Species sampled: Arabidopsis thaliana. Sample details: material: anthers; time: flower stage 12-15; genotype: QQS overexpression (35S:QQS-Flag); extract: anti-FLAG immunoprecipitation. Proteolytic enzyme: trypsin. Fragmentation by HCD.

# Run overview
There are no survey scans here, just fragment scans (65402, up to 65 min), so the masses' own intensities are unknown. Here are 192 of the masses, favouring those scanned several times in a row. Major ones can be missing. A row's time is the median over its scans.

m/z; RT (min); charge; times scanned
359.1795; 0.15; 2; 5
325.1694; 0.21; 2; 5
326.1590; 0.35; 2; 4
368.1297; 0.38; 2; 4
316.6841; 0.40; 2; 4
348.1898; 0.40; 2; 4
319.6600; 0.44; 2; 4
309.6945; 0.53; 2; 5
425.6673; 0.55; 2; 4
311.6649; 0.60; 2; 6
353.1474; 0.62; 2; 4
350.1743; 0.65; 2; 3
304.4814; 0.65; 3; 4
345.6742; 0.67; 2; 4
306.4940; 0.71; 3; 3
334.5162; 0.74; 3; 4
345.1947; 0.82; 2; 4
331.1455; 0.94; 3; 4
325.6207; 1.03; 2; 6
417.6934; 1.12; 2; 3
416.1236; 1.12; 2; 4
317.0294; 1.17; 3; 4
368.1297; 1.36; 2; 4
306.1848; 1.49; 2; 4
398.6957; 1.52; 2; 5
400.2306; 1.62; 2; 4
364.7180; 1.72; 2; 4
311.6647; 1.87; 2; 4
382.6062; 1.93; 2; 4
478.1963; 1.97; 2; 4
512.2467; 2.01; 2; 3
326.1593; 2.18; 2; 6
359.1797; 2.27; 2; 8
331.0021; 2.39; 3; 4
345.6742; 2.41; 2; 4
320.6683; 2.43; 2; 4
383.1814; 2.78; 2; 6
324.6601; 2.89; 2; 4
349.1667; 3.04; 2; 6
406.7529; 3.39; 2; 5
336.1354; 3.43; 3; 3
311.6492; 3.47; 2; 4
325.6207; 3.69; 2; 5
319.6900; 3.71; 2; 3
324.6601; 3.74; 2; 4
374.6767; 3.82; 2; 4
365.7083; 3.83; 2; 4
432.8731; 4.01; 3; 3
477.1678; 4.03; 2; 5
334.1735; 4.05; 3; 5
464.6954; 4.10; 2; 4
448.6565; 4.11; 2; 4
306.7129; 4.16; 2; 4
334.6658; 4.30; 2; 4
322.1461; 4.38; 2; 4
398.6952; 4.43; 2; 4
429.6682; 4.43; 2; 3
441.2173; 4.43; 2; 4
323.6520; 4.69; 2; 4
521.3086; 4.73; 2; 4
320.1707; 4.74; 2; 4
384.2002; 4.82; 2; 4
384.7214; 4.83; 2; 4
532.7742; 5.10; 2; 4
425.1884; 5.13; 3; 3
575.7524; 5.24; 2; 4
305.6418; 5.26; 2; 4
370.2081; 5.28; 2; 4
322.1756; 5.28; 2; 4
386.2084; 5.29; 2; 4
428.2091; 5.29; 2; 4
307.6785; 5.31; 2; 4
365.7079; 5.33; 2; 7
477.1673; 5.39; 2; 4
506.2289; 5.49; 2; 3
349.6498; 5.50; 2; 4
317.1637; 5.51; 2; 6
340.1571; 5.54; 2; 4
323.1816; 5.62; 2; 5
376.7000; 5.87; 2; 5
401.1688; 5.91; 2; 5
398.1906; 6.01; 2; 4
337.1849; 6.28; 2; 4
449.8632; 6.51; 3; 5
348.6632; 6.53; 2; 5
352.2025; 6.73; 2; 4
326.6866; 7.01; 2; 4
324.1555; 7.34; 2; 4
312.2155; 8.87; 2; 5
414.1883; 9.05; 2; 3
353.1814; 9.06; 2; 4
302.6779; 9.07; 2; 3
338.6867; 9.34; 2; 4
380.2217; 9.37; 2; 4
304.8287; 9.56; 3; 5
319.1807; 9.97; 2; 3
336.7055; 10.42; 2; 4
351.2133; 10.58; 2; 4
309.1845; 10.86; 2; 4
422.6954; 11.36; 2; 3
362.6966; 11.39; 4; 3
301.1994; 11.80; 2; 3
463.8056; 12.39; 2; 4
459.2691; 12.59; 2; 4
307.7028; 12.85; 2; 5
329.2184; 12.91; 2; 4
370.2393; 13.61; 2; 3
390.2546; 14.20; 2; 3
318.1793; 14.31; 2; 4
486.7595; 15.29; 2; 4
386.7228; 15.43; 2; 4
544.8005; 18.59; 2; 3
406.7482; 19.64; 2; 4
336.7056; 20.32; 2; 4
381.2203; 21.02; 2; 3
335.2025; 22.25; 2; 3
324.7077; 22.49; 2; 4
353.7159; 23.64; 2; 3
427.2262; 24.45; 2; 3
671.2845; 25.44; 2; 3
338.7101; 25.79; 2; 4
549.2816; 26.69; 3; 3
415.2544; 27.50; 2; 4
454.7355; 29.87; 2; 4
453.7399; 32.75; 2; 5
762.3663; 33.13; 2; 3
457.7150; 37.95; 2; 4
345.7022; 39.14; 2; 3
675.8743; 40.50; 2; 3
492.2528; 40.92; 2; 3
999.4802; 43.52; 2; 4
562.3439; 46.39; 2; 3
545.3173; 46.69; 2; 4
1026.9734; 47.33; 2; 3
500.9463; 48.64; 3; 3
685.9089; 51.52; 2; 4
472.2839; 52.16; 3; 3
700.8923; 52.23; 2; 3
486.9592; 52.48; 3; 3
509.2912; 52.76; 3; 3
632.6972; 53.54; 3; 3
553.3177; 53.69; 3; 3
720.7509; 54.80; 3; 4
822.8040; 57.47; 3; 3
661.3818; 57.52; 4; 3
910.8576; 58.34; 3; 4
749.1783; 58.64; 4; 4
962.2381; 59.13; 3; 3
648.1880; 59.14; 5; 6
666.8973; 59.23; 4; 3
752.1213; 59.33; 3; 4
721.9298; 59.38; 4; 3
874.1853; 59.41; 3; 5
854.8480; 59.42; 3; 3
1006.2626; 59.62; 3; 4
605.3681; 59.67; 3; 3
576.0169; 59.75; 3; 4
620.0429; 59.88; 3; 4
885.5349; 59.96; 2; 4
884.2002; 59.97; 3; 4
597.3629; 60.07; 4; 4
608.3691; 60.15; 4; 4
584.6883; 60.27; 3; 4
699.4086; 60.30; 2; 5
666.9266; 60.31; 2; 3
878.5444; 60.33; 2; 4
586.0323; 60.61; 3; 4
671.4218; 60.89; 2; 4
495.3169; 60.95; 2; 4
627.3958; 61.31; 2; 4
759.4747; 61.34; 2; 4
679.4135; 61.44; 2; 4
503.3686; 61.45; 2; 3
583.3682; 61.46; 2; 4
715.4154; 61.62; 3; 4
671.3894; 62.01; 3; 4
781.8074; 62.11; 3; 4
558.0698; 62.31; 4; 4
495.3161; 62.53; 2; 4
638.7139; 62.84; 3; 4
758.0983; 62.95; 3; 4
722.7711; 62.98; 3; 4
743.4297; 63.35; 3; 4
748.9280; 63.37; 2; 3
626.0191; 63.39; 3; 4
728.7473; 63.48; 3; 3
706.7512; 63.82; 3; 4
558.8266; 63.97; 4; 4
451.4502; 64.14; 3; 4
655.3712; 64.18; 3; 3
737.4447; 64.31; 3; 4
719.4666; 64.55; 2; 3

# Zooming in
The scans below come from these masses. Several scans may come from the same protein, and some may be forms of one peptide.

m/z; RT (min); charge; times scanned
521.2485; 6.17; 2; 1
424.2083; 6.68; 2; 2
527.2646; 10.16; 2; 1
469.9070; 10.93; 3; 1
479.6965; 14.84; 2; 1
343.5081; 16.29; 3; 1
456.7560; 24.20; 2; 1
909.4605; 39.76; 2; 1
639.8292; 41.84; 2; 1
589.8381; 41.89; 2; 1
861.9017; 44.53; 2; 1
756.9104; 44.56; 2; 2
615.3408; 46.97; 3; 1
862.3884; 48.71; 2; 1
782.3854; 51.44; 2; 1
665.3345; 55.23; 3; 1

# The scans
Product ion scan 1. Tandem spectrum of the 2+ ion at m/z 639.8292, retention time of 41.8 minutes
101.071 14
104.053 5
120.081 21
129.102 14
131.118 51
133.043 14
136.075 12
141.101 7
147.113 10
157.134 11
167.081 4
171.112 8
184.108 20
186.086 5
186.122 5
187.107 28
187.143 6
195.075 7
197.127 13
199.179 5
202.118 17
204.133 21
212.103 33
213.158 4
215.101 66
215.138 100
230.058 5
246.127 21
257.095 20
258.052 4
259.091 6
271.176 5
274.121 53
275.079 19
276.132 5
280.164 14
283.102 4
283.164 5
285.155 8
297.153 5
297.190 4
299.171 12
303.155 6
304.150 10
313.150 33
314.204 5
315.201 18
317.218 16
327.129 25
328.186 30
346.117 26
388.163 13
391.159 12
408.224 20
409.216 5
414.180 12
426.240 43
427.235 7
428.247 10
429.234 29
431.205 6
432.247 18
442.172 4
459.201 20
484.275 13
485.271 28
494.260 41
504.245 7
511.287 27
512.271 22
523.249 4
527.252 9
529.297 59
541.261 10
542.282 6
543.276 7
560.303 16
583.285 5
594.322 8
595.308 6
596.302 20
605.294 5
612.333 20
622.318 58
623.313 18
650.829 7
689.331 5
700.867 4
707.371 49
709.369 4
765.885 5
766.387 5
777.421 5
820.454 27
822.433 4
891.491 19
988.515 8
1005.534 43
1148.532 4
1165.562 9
Peak annotations: 147.113 is y1, 204.133 is y2, 317.218 is y3, 432.247 is y4, 560.303 is y5, 707.371 is y6, 820.454 is y7, 891.491 is y8, 1005.534 is y9, 1165.562 is y10, 583.285 is y10++, 274.121 is b2, 388.163 is b3, 459.201 is b4, 129.102 is y1-H2O, 186.122 is y2-H2O, 187.107 is y2-NH3, 543.276 is y5-NH3, 988.515 is y9-NH3, 1148.532 is y10-NH3, 442.172 is b4-NH3, 246.127 is a2, 431.205 is a4, 299.171 is NAL internal, 346.117 is C[Carbamidomethyl]NA internal, 391.159 is FQD internal, 504.245 is LFQD internal, 101.071 is imm(Q), 120.081 is imm(F), 133.043 is imm(C(cam))
Likeliest peptide: IC[Carbamidomethyl]NALFQDLGK (99%)
From: Aldehyde dehydrogenase family 3 member F1 (ALDH3F1, Q70E96)

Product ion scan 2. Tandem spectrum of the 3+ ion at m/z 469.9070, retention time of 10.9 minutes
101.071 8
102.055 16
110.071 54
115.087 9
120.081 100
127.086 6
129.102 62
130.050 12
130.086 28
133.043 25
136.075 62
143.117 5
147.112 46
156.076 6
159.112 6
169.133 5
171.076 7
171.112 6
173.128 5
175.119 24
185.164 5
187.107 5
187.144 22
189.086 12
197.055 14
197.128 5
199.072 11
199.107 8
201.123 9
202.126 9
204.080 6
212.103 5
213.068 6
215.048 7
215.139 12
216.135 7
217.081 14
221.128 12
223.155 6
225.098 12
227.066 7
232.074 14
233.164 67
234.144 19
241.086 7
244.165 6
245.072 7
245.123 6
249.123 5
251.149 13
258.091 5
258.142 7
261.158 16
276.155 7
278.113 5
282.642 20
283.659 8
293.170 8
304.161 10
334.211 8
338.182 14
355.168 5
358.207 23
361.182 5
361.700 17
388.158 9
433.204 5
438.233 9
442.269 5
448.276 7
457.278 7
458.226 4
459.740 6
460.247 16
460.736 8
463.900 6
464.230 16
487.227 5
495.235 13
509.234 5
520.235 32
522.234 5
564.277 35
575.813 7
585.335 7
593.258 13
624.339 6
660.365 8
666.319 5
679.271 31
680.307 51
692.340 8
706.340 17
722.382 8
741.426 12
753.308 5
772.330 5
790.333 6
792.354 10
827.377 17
Peak annotations: 147.112 is y1, 234.144 is y2, 448.276 is y4, 585.335 is y5, 293.170 is y5++, 361.700 is y6++, 575.813 is y10++, 624.339 is y11++, 258.091 is b2, 129.102 is y1-H2O, 130.086 is y1-NH3, 216.135 is y2-H2O, 459.740 is y8-H2O++, 522.234 is b9-H2O++, 133.043 is a1, 463.900 is precursor-H2O+++, 464.230 is precursor-NH3+++, 110.071 is imm(H)
Likeliest peptide: C[Carbamidomethyl]PTIVDHHTISK (99%)
From: Aldehyde dehydrogenase family 3 member F1 (ALDH3F1, Q70E96)

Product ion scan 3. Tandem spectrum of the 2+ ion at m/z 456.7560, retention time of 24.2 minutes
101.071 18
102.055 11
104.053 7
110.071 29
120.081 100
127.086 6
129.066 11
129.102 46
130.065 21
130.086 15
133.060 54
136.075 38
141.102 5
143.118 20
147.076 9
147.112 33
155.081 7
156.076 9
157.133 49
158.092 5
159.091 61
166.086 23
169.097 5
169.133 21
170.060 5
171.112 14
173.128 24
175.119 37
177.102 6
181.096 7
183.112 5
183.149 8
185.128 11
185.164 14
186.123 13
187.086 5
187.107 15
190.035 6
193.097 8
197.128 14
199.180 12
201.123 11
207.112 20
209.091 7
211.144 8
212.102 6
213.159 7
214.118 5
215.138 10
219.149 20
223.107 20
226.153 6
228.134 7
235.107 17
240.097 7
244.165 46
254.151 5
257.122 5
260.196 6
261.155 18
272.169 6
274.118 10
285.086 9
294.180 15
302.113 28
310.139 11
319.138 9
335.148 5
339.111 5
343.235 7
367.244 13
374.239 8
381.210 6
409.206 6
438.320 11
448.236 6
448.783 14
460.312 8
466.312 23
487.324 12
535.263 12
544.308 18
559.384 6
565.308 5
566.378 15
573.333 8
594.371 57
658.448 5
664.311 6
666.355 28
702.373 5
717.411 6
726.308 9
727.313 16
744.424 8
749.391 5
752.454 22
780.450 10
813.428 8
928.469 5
Peak annotations: 133.060 is y1, 319.138 is y2, 367.244 is b3, 466.312 is b4, 594.371 is b5, 780.450 is b6, 302.113 is y2-NH3, 438.320 is a4, 566.378 is a5, 752.454 is a6, 101.071 is imm(Q), 159.091 is imm(W)
Likeliest peptide: RPIVQWN (85%) or other (15%)
From: Pentatricopeptide repeat-containing protein At1g02150 (At1g02150, Q8LPS6)

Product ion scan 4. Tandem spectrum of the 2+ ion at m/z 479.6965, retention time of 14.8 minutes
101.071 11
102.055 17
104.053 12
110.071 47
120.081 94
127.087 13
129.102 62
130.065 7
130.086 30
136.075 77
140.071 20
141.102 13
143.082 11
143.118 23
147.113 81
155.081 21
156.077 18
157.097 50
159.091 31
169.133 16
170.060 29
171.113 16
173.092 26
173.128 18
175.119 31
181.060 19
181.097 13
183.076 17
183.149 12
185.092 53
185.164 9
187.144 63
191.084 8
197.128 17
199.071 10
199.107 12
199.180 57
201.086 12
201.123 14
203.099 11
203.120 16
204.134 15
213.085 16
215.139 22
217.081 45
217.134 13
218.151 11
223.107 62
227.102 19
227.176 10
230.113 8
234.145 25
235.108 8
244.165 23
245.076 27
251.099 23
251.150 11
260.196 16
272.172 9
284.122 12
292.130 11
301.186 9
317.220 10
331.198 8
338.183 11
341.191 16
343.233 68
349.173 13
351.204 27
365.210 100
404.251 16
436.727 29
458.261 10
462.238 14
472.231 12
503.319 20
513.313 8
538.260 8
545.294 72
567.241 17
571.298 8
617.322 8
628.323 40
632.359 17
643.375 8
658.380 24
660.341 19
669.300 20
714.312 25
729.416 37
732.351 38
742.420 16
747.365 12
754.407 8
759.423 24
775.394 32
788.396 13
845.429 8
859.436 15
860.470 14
Peak annotations: 147.113 is y1, 234.145 is y2, 349.173 is y3, 567.241 is y5, 284.122 is y5++, 714.312 is y6, 245.076 is b2, 129.102 is y1-H2O, 130.086 is y1-NH3, 217.081 is a2, 102.055 is imm(E), 104.053 is imm(M), 120.081 is imm(F)
Likeliest peptide: DEFSMDSK (65%) or other (35%)
From: Ras-related protein RABA4b (RABA4B, Q9SMQ6) (or a close relative), if the peptide is right

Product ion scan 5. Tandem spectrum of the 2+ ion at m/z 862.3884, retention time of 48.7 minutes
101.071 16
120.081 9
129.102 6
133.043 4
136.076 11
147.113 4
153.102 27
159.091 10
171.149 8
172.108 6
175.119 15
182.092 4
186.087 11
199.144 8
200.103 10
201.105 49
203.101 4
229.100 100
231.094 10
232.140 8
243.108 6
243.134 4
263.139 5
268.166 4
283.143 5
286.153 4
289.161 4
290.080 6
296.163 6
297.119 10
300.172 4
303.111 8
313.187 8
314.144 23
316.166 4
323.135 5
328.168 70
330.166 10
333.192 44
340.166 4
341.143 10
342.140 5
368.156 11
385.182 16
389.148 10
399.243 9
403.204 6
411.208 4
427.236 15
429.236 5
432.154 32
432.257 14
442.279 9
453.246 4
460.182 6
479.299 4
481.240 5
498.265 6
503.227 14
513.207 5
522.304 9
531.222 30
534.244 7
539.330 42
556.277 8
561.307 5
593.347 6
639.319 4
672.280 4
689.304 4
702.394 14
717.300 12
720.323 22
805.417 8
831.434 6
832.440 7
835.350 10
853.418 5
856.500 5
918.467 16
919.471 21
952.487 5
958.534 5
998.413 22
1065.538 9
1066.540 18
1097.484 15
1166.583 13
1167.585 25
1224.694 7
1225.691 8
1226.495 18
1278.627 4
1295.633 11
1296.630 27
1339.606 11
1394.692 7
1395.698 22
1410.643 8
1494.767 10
Peak annotations: 175.119 is y1, 289.161 is y2, 403.204 is y3, 534.244 is y4, 720.323 is y5, 835.350 is y6, 998.413 is y7, 1097.484 is y8, 1339.606 is y10, 1410.643 is y11, 186.087 is b2, 314.144 is b3, 385.182 is b4, 498.265 is b5, 297.119 is b3-NH3, 368.156 is b4-NH3, 481.240 is b5-NH3, 286.153 is a3, 101.071 is imm(Q), 136.076 is imm(Y), 159.091 is imm(W)
Likeliest peptide: ANQALEVYDWMNNR (90%)
From: Pentatricopeptide repeat-containing protein At1g02150 (At1g02150, Q8LPS6)

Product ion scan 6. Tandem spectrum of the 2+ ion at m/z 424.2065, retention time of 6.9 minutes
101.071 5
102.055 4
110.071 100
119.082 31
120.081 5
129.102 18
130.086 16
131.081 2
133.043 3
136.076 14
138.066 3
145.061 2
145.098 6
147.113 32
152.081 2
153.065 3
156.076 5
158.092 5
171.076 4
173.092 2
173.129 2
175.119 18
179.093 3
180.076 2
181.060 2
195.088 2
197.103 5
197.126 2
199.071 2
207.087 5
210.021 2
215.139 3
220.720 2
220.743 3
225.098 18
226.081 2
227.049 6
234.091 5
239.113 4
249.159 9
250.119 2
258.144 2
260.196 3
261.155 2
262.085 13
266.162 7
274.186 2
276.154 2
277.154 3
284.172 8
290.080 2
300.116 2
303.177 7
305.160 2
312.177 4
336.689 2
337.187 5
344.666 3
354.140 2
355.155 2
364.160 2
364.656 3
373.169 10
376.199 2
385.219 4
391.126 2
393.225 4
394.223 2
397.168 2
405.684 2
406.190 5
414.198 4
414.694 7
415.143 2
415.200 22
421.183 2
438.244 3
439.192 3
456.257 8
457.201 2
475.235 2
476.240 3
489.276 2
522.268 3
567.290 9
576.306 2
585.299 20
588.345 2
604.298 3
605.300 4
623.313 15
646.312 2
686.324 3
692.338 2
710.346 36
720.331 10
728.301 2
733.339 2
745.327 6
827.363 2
Peak annotations: 175.119 is y1, 393.225 is y3, 522.268 is y4, 623.313 is y5, 710.346 is y6, 225.098 is b2, 158.092 is y1-NH3, 305.160 is y2-NH3, 376.199 is y3-NH3, 605.300 is y5-H2O, 692.338 is y6-H2O, 207.087 is b2-H2O, 197.103 is a2, 415.200 is precursor-H2O++, 102.055 is imm(E), 110.071 is imm(H), 120.081 is imm(F)
Likeliest peptide: HSTEAFR (99%)
From: Aldehyde dehydrogenase family 3 member F1 (ALDH3F1, Q70E96)

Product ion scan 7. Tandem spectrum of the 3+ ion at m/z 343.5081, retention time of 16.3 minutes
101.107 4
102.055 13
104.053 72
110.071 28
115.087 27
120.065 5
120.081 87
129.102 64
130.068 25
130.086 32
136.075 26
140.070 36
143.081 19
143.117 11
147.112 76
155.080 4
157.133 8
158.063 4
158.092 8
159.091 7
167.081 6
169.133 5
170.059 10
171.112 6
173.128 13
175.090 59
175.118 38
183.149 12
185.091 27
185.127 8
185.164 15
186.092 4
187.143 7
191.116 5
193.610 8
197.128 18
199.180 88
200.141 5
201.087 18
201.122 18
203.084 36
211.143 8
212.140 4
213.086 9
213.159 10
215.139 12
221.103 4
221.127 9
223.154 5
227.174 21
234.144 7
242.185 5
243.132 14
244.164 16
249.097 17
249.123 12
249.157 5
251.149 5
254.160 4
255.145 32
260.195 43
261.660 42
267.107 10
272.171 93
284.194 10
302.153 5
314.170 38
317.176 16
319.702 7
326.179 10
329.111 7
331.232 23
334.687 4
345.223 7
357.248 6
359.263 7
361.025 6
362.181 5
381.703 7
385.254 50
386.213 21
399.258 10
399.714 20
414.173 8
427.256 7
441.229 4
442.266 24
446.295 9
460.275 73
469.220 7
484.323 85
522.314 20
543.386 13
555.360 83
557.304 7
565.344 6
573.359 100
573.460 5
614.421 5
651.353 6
Peak annotations: 175.118 is y1, 272.171 is y2, 385.254 is y3, 522.314 is y4, 261.660 is y4++, 651.353 is y5, 326.179 is y5++, 399.714 is y6++, 158.092 is y1-NH3, 254.160 is y2-H2O, 255.145 is y2-NH3, 317.176 is y5-H2O++, 441.229 is y7-H2O++, 213.086 is b2-H2O, 102.055 is a1, 414.173 is FEH internal, 110.071 is imm(H), 120.081 is imm(F)
Likeliest peptide: ETFEHIPR (90%)
From: Ras-related protein RABA4b (RABA4B, Q9SMQ6)

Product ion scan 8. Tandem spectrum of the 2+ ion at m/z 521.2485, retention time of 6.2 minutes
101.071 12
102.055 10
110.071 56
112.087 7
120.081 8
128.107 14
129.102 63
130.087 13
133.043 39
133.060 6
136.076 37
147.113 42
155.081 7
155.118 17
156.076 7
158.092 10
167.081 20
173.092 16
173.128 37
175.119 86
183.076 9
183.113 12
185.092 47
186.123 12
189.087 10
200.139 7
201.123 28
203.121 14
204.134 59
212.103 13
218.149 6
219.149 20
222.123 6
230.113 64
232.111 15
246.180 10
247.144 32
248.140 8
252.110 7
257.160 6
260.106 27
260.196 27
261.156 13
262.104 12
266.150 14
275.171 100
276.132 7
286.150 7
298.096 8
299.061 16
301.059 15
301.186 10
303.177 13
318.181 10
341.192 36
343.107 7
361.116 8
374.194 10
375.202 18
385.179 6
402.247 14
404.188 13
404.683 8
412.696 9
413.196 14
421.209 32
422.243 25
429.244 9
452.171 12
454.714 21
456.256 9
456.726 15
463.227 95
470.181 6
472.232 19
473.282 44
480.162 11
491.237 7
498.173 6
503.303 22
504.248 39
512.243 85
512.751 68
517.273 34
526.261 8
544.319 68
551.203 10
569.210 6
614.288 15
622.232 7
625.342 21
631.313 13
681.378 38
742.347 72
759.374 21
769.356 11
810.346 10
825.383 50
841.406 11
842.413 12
Peak annotations: 175.119 is y1, 303.177 is y2, 402.247 is y3, 473.282 is y4, 544.319 is y5, 681.378 is y6, 341.192 is y6++, 841.406 is y7, 421.209 is y7++, 456.726 is y8++, 361.116 is b3, 498.173 is b4, 569.210 is b5, 158.092 is y1-NH3, 286.150 is y2-NH3, 456.256 is y4-NH3, 412.696 is y7-NH3++, 183.076 is b2-H2O, 343.107 is b3-H2O, 480.162 is b4-H2O, 551.203 is b5-H2O, 102.055 is a1, 173.092 is a2, 470.181 is a4, 512.243 is precursor-H2O++, 101.071 is imm(Q), 110.071 is imm(H), 112.087 is imm(R-NH3), 133.043 is imm(C(cam)), 842.413 is y7 M+1
Likeliest peptide: EAC[Carbamidomethyl]HAAVQR (99%)
From: L-arabinokinase (AN1_LOCUS14623, A0A654FI53)

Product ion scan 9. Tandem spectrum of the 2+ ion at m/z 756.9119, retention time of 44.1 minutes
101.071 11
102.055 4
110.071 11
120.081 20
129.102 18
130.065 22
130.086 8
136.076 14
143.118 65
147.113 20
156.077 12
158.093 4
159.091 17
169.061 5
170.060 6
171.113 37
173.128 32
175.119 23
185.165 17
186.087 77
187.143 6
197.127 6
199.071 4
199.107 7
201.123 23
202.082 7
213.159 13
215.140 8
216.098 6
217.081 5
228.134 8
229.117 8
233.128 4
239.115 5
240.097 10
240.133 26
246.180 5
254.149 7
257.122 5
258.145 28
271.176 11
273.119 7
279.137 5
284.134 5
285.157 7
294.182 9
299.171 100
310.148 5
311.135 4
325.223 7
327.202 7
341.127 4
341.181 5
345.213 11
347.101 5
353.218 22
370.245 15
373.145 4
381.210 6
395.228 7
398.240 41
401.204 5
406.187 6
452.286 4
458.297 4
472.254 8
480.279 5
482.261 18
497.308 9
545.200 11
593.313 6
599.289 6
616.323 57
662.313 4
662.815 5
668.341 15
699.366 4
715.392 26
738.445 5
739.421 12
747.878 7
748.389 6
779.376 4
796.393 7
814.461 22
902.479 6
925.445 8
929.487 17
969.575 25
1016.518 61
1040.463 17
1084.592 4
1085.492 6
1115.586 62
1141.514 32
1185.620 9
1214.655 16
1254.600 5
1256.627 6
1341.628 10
Peak annotations: 175.119 is y1, 406.187 is y3, 616.323 is y5, 715.392 is y6, 814.461 is y7, 929.487 is y8, 1016.518 is y9, 1115.586 is y10, 1214.655 is y11, 186.087 is b2, 299.171 is b3, 398.240 is b4, 497.308 is b5, 699.366 is b7, 169.061 is b2-NH3, 381.210 is b4-NH3, 480.279 is b5-NH3, 158.093 is a2, 271.176 is a3, 370.245 is a4, 327.202 is NLV internal, 401.204 is VVSD internal
Likeliest peptide: ANLVVSDVVPIAC[Carbamidomethyl]R (99%)
From: L-arabinokinase (AN1_LOCUS14623, A0A654FI53)

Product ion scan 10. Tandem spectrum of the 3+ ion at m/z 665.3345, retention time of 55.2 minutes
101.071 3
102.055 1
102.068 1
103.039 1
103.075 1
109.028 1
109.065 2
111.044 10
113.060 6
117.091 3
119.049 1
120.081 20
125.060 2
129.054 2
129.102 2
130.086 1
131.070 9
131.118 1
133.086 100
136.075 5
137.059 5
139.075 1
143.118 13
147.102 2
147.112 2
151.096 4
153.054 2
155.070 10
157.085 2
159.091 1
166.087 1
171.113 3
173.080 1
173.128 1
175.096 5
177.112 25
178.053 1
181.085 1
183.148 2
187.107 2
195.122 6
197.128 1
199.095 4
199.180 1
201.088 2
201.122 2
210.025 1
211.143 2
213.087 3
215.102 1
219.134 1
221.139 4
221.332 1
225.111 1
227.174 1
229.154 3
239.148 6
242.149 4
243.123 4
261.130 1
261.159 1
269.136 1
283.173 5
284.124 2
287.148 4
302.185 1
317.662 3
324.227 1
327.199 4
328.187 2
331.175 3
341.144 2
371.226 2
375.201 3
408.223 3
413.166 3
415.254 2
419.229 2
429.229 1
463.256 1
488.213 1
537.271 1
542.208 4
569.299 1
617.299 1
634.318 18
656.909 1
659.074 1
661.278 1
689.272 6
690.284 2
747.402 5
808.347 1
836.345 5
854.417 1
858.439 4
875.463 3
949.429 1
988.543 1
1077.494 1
Peak annotations: 147.112 is y1, 408.223 is y3, 269.136 is y4++, 634.318 is y5, 317.662 is y5++, 747.402 is y6, 875.463 is y7, 988.543 is y8, 171.113 is b2, 129.102 is y1-H2O, 130.086 is y1-NH3, 858.439 is y7-NH3, 429.229 is y7-H2O++, 143.118 is a2, 101.071 is imm(Q), 102.055 is imm(E), 120.081 is imm(F)
Likeliest peptide: GIPDAEEFFLQLPENFK (99%)
From: Pentatricopeptide repeat-containing protein At1g02150 (At1g02150, Q8LPS6)

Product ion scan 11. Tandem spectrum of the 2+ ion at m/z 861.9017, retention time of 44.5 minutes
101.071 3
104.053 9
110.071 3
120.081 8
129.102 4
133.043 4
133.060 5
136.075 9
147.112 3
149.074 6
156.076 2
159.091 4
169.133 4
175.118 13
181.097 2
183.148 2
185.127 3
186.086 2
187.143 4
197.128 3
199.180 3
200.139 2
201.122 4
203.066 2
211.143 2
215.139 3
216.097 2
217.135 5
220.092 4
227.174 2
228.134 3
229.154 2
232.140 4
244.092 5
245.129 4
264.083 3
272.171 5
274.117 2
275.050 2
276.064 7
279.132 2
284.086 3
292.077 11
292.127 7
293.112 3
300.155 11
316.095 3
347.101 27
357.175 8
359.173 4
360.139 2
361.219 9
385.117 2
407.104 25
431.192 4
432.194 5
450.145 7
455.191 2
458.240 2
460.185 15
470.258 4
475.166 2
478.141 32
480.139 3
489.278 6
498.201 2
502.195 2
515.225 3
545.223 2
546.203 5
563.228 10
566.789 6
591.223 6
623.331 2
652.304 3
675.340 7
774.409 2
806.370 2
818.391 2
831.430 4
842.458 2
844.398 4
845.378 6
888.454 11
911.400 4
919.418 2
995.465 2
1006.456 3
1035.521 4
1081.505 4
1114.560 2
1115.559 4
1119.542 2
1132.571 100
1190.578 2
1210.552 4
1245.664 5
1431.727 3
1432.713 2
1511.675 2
Peak annotations: 175.118 is y1, 232.140 is y2, 489.278 is y5, 675.340 is y7, 774.409 is y8, 831.430 is y9, 888.454 is y10, 1035.521 is y11, 1132.571 is y12, 566.789 is y12++, 1245.664 is y13, 623.331 is y13++, 1431.727 is y15, 292.077 is b2, 407.104 is b3, 478.141 is b4, 591.223 is b5, 1114.560 is y12-H2O, 264.083 is a2, 450.145 is a4, 563.228 is a5, 183.148 is LP-CO internal, 185.127 is AL internal, 211.143 is LP internal, 217.135 is PF-CO internal, 228.134 is GIG internal, 245.129 is PF internal, 276.064 is C[Carbamidomethyl]D internal, 300.155 is DAL internal, 347.101 is C[Carbamidomethyl]DA internal, 359.173 is PFGG internal, 458.240 is PFGGV internal, 460.185 is C[Carbamidomethyl]DAL internal, 104.053 is imm(M), 120.081 is imm(F), 133.043 is imm(C(cam))
Likeliest peptide: MC[Carbamidomethyl]DALPFGGVGESGIGR (99%)
From: Aldehyde dehydrogenase family 3 member F1 (ALDH3F1, Q70E96)

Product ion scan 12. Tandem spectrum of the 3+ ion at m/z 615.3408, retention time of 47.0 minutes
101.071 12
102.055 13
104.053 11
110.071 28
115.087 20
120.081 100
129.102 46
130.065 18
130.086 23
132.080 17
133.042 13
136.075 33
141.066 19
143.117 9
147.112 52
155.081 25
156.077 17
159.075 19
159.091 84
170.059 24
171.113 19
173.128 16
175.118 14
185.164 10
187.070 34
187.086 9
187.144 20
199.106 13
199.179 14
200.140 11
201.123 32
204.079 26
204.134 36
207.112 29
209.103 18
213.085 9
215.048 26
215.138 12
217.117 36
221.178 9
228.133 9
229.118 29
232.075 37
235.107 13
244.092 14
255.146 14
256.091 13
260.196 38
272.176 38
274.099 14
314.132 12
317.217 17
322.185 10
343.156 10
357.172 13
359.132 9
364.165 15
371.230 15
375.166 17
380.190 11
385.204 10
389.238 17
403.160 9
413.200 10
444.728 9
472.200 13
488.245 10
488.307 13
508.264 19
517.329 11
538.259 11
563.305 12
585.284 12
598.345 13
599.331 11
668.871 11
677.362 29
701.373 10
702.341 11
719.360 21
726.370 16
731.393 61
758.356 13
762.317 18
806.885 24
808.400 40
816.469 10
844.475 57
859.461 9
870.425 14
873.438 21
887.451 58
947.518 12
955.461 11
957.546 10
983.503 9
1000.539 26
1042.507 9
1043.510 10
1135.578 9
Peak annotations: no ion series assigned
Likeliest peptide: no reliable match

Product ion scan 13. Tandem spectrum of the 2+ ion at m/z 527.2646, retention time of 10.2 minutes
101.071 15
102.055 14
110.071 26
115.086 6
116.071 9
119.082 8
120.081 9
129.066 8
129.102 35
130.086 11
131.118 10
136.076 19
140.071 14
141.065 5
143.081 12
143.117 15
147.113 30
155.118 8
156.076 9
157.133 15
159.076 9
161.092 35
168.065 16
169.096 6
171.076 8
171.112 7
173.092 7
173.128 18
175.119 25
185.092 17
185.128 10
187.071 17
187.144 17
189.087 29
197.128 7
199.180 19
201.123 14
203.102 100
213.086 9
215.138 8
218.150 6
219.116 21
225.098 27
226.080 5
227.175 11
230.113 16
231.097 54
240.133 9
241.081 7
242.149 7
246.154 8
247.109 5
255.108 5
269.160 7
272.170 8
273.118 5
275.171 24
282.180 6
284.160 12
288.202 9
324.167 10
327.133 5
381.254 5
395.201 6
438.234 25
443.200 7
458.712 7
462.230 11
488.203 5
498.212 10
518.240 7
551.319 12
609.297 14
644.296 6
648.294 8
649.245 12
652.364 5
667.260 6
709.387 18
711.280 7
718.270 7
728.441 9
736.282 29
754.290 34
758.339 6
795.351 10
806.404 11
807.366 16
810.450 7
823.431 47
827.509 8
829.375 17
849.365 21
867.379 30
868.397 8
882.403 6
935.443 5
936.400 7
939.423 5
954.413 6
Peak annotations: 147.113 is y1, 218.150 is y2, 275.171 is y3, 438.234 is y4, 551.319 is y5, 652.364 is y6, 709.387 is y7, 823.431 is y8, 231.097 is b2, 129.102 is y1-H2O, 130.086 is y1-NH3, 201.123 is y2-NH3, 806.404 is y8-NH3, 935.443 is y9-NH3, 213.086 is b2-H2O, 327.133 is b3-H2O, 203.102 is a2, 255.108 is NGT-H2O internal, 273.118 is NGT internal, 102.055 is imm(E), 136.076 is imm(Y)
Likeliest peptide: TENGTLYGAK (99%)
From: L-arabinokinase (AN1_LOCUS14623, A0A654FI53)

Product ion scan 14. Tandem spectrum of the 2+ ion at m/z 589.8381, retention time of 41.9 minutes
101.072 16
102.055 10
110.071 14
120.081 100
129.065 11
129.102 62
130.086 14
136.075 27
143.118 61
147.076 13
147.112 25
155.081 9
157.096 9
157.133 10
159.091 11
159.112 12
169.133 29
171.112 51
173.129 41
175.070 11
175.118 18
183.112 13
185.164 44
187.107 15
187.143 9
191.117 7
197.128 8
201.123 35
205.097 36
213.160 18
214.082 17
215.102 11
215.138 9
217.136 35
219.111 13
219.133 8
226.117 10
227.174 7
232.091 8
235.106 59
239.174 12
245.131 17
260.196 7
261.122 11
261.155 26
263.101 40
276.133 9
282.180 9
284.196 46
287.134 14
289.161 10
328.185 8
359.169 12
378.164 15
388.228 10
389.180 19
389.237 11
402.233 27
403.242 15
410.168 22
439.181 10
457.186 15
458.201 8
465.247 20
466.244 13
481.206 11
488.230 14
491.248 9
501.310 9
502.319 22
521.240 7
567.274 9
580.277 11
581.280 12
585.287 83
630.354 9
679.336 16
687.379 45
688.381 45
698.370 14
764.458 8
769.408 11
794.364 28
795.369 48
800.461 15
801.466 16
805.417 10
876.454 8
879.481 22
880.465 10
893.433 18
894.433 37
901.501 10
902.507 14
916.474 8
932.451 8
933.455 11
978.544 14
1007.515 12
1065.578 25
Peak annotations: 147.112 is y1, 389.237 is y3, 502.319 is y4, 764.458 is y6, 879.481 is y7, 978.544 is y8, 1065.578 is y9, 201.123 is b2, 129.102 is y1-H2O, 130.086 is y1-NH3, 183.112 is b2-H2O, 282.180 is b3-H2O, 173.129 is a2, 102.055 is imm(E), 136.075 is imm(Y)
Likeliest peptide: ISVDYVLIEK (90%)
From: Aldehyde dehydrogenase family 3 member F1 (ALDH3F1, Q70E96)

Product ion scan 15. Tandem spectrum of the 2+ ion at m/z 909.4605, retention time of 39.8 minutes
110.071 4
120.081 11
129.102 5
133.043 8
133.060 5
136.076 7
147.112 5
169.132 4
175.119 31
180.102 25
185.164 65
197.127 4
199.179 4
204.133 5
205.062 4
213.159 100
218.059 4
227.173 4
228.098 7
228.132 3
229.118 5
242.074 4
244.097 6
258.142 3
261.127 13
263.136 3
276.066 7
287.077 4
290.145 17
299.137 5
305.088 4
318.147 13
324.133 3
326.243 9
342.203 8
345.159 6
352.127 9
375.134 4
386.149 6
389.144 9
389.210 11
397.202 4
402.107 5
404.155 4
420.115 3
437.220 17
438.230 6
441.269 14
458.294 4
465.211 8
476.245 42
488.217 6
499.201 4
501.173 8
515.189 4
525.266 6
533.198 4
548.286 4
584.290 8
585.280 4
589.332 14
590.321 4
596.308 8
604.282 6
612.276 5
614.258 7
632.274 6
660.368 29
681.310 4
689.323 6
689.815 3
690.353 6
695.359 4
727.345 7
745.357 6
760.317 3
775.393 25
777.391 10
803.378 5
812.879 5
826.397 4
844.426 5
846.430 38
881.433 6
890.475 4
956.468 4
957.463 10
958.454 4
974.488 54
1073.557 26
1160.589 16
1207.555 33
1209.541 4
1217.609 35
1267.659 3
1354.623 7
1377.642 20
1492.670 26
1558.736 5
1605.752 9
Peak annotations: 175.119 is y1, 290.145 is y2, 389.210 is y3, 476.245 is y4, 589.332 is y5, 660.368 is y6, 775.393 is y7, 846.430 is y8, 974.488 is y9, 1073.557 is y10, 1160.589 is y11, 1217.609 is y12, 1377.642 is y13, 689.323 is y13++, 1492.670 is y14, 1605.752 is y15, 803.378 is y15++, 213.159 is b2, 326.243 is b3, 441.269 is b4, 745.357 is b7, 844.426 is b8, 957.463 is y9-NH3, 727.345 is b7-H2O, 185.164 is a2, 199.179 is LL-CO internal, 218.059 is C[Carbamidomethyl]G internal, 227.173 is LL internal, 228.132 is VQ internal, 229.118 is LD internal, 276.066 is DC[Carbamidomethyl] internal, 342.203 is LLD internal, 420.115 is DC[Carbamidomethyl]GS internal, 133.043 is imm(C(cam))
Likeliest peptide: VLLDC[Carbamidomethyl]GSVQADALSVDR (99%)
From: L-arabinokinase (AN1_LOCUS14623, A0A654FI53)

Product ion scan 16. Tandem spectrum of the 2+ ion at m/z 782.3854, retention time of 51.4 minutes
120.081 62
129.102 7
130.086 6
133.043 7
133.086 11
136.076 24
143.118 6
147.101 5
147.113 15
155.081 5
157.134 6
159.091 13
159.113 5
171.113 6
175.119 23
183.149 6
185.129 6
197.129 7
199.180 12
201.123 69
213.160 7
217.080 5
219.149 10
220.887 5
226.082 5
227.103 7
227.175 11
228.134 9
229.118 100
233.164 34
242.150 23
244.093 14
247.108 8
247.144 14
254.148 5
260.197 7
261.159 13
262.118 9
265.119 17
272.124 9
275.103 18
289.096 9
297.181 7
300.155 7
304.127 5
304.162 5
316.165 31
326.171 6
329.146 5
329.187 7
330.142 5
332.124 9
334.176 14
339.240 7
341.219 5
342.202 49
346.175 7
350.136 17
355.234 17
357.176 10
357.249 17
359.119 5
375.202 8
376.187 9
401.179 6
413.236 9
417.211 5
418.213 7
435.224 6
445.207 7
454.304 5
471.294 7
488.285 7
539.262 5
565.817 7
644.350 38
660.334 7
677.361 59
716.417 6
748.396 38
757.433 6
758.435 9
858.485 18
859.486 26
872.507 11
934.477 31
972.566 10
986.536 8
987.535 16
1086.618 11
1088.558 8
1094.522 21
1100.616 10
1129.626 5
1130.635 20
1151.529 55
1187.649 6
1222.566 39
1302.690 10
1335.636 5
Peak annotations: 175.119 is y1, 304.162 is y2, 677.361 is y5, 748.396 is y6, 934.477 is y7, 1151.529 is y9, 1222.566 is y10, 229.118 is b2, 342.202 is b3, 413.236 is b4, 660.334 is y5-NH3, 201.123 is a2, 242.150 is LAG internal, 289.096 is AGC[Carbamidomethyl] internal, 355.234 is LLAG internal, 133.043 is imm(C(cam)), 136.076 is imm(Y), 159.091 is imm(W)
Likeliest peptide: DLLAGC[Carbamidomethyl]WAPYLER (99%)
From: L-arabinokinase (AN1_LOCUS14623, A0A654FI53)

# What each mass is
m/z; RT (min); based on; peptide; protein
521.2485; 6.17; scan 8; EAC[Carbamidomethyl]HAAVQR; L-arabinokinase (A0A654FI53)
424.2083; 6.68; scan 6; HSTEAFR; ALDH3F1
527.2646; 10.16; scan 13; TENGTLYGAK; L-arabinokinase (A0A654FI53)
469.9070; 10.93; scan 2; C[Carbamidomethyl]PTIVDHHTISK; ALDH3F1
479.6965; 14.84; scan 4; DEFSMDSK (uncertain); RABA4B (or a close relative), if the peptide is right
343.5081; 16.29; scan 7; ETFEHIPR; RABA4B
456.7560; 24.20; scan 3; RPIVQWN; At1g02150
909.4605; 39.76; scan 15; VLLDC[Carbamidomethyl]GSVQADALSVDR; L-arabinokinase (A0A654FI53)
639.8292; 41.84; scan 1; IC[Carbamidomethyl]NALFQDLGK; ALDH3F1
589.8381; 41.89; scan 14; ISVDYVLIEK; ALDH3F1
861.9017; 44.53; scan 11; MC[Carbamidomethyl]DALPFGGVGESGIGR; ALDH3F1
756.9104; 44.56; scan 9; ANLVVSDVVPIAC[Carbamidomethyl]R; L-arabinokinase (A0A654FI53)
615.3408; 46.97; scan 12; unlabelled; -
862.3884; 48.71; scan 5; ANQALEVYDWMNNR; At1g02150
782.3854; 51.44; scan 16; DLLAGC[Carbamidomethyl]WAPYLER; L-arabinokinase (A0A654FI53)
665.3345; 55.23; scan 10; GIPDAEEFFLQLPENFK; At1g02150

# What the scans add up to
- Scans 1, 2, 6, 11 and 14: 5 peptides of Aldehyde dehydrogenase family 3 member F1 (ALDH3F1, Q70E96). These scans cover residues 48-65, 219-230, 253-262 and 408-424 of its 484 residues.
- Scans 3, 5 and 10: 3 peptides of Pentatricopeptide repeat-containing protein At1g02150 (At1g02150, Q8LPS6). These scans cover residues 61-67, 115-128 and 151-167 of its 524 residues.
- Scans 8, 9, 13, 15 and 16: 5 peptides of L-arabinokinase (AN1_LOCUS14623, A0A654FI53). These scans cover residues 79-95, 126-139, 341-353, 522-530 and 901-910 of its 973 residues.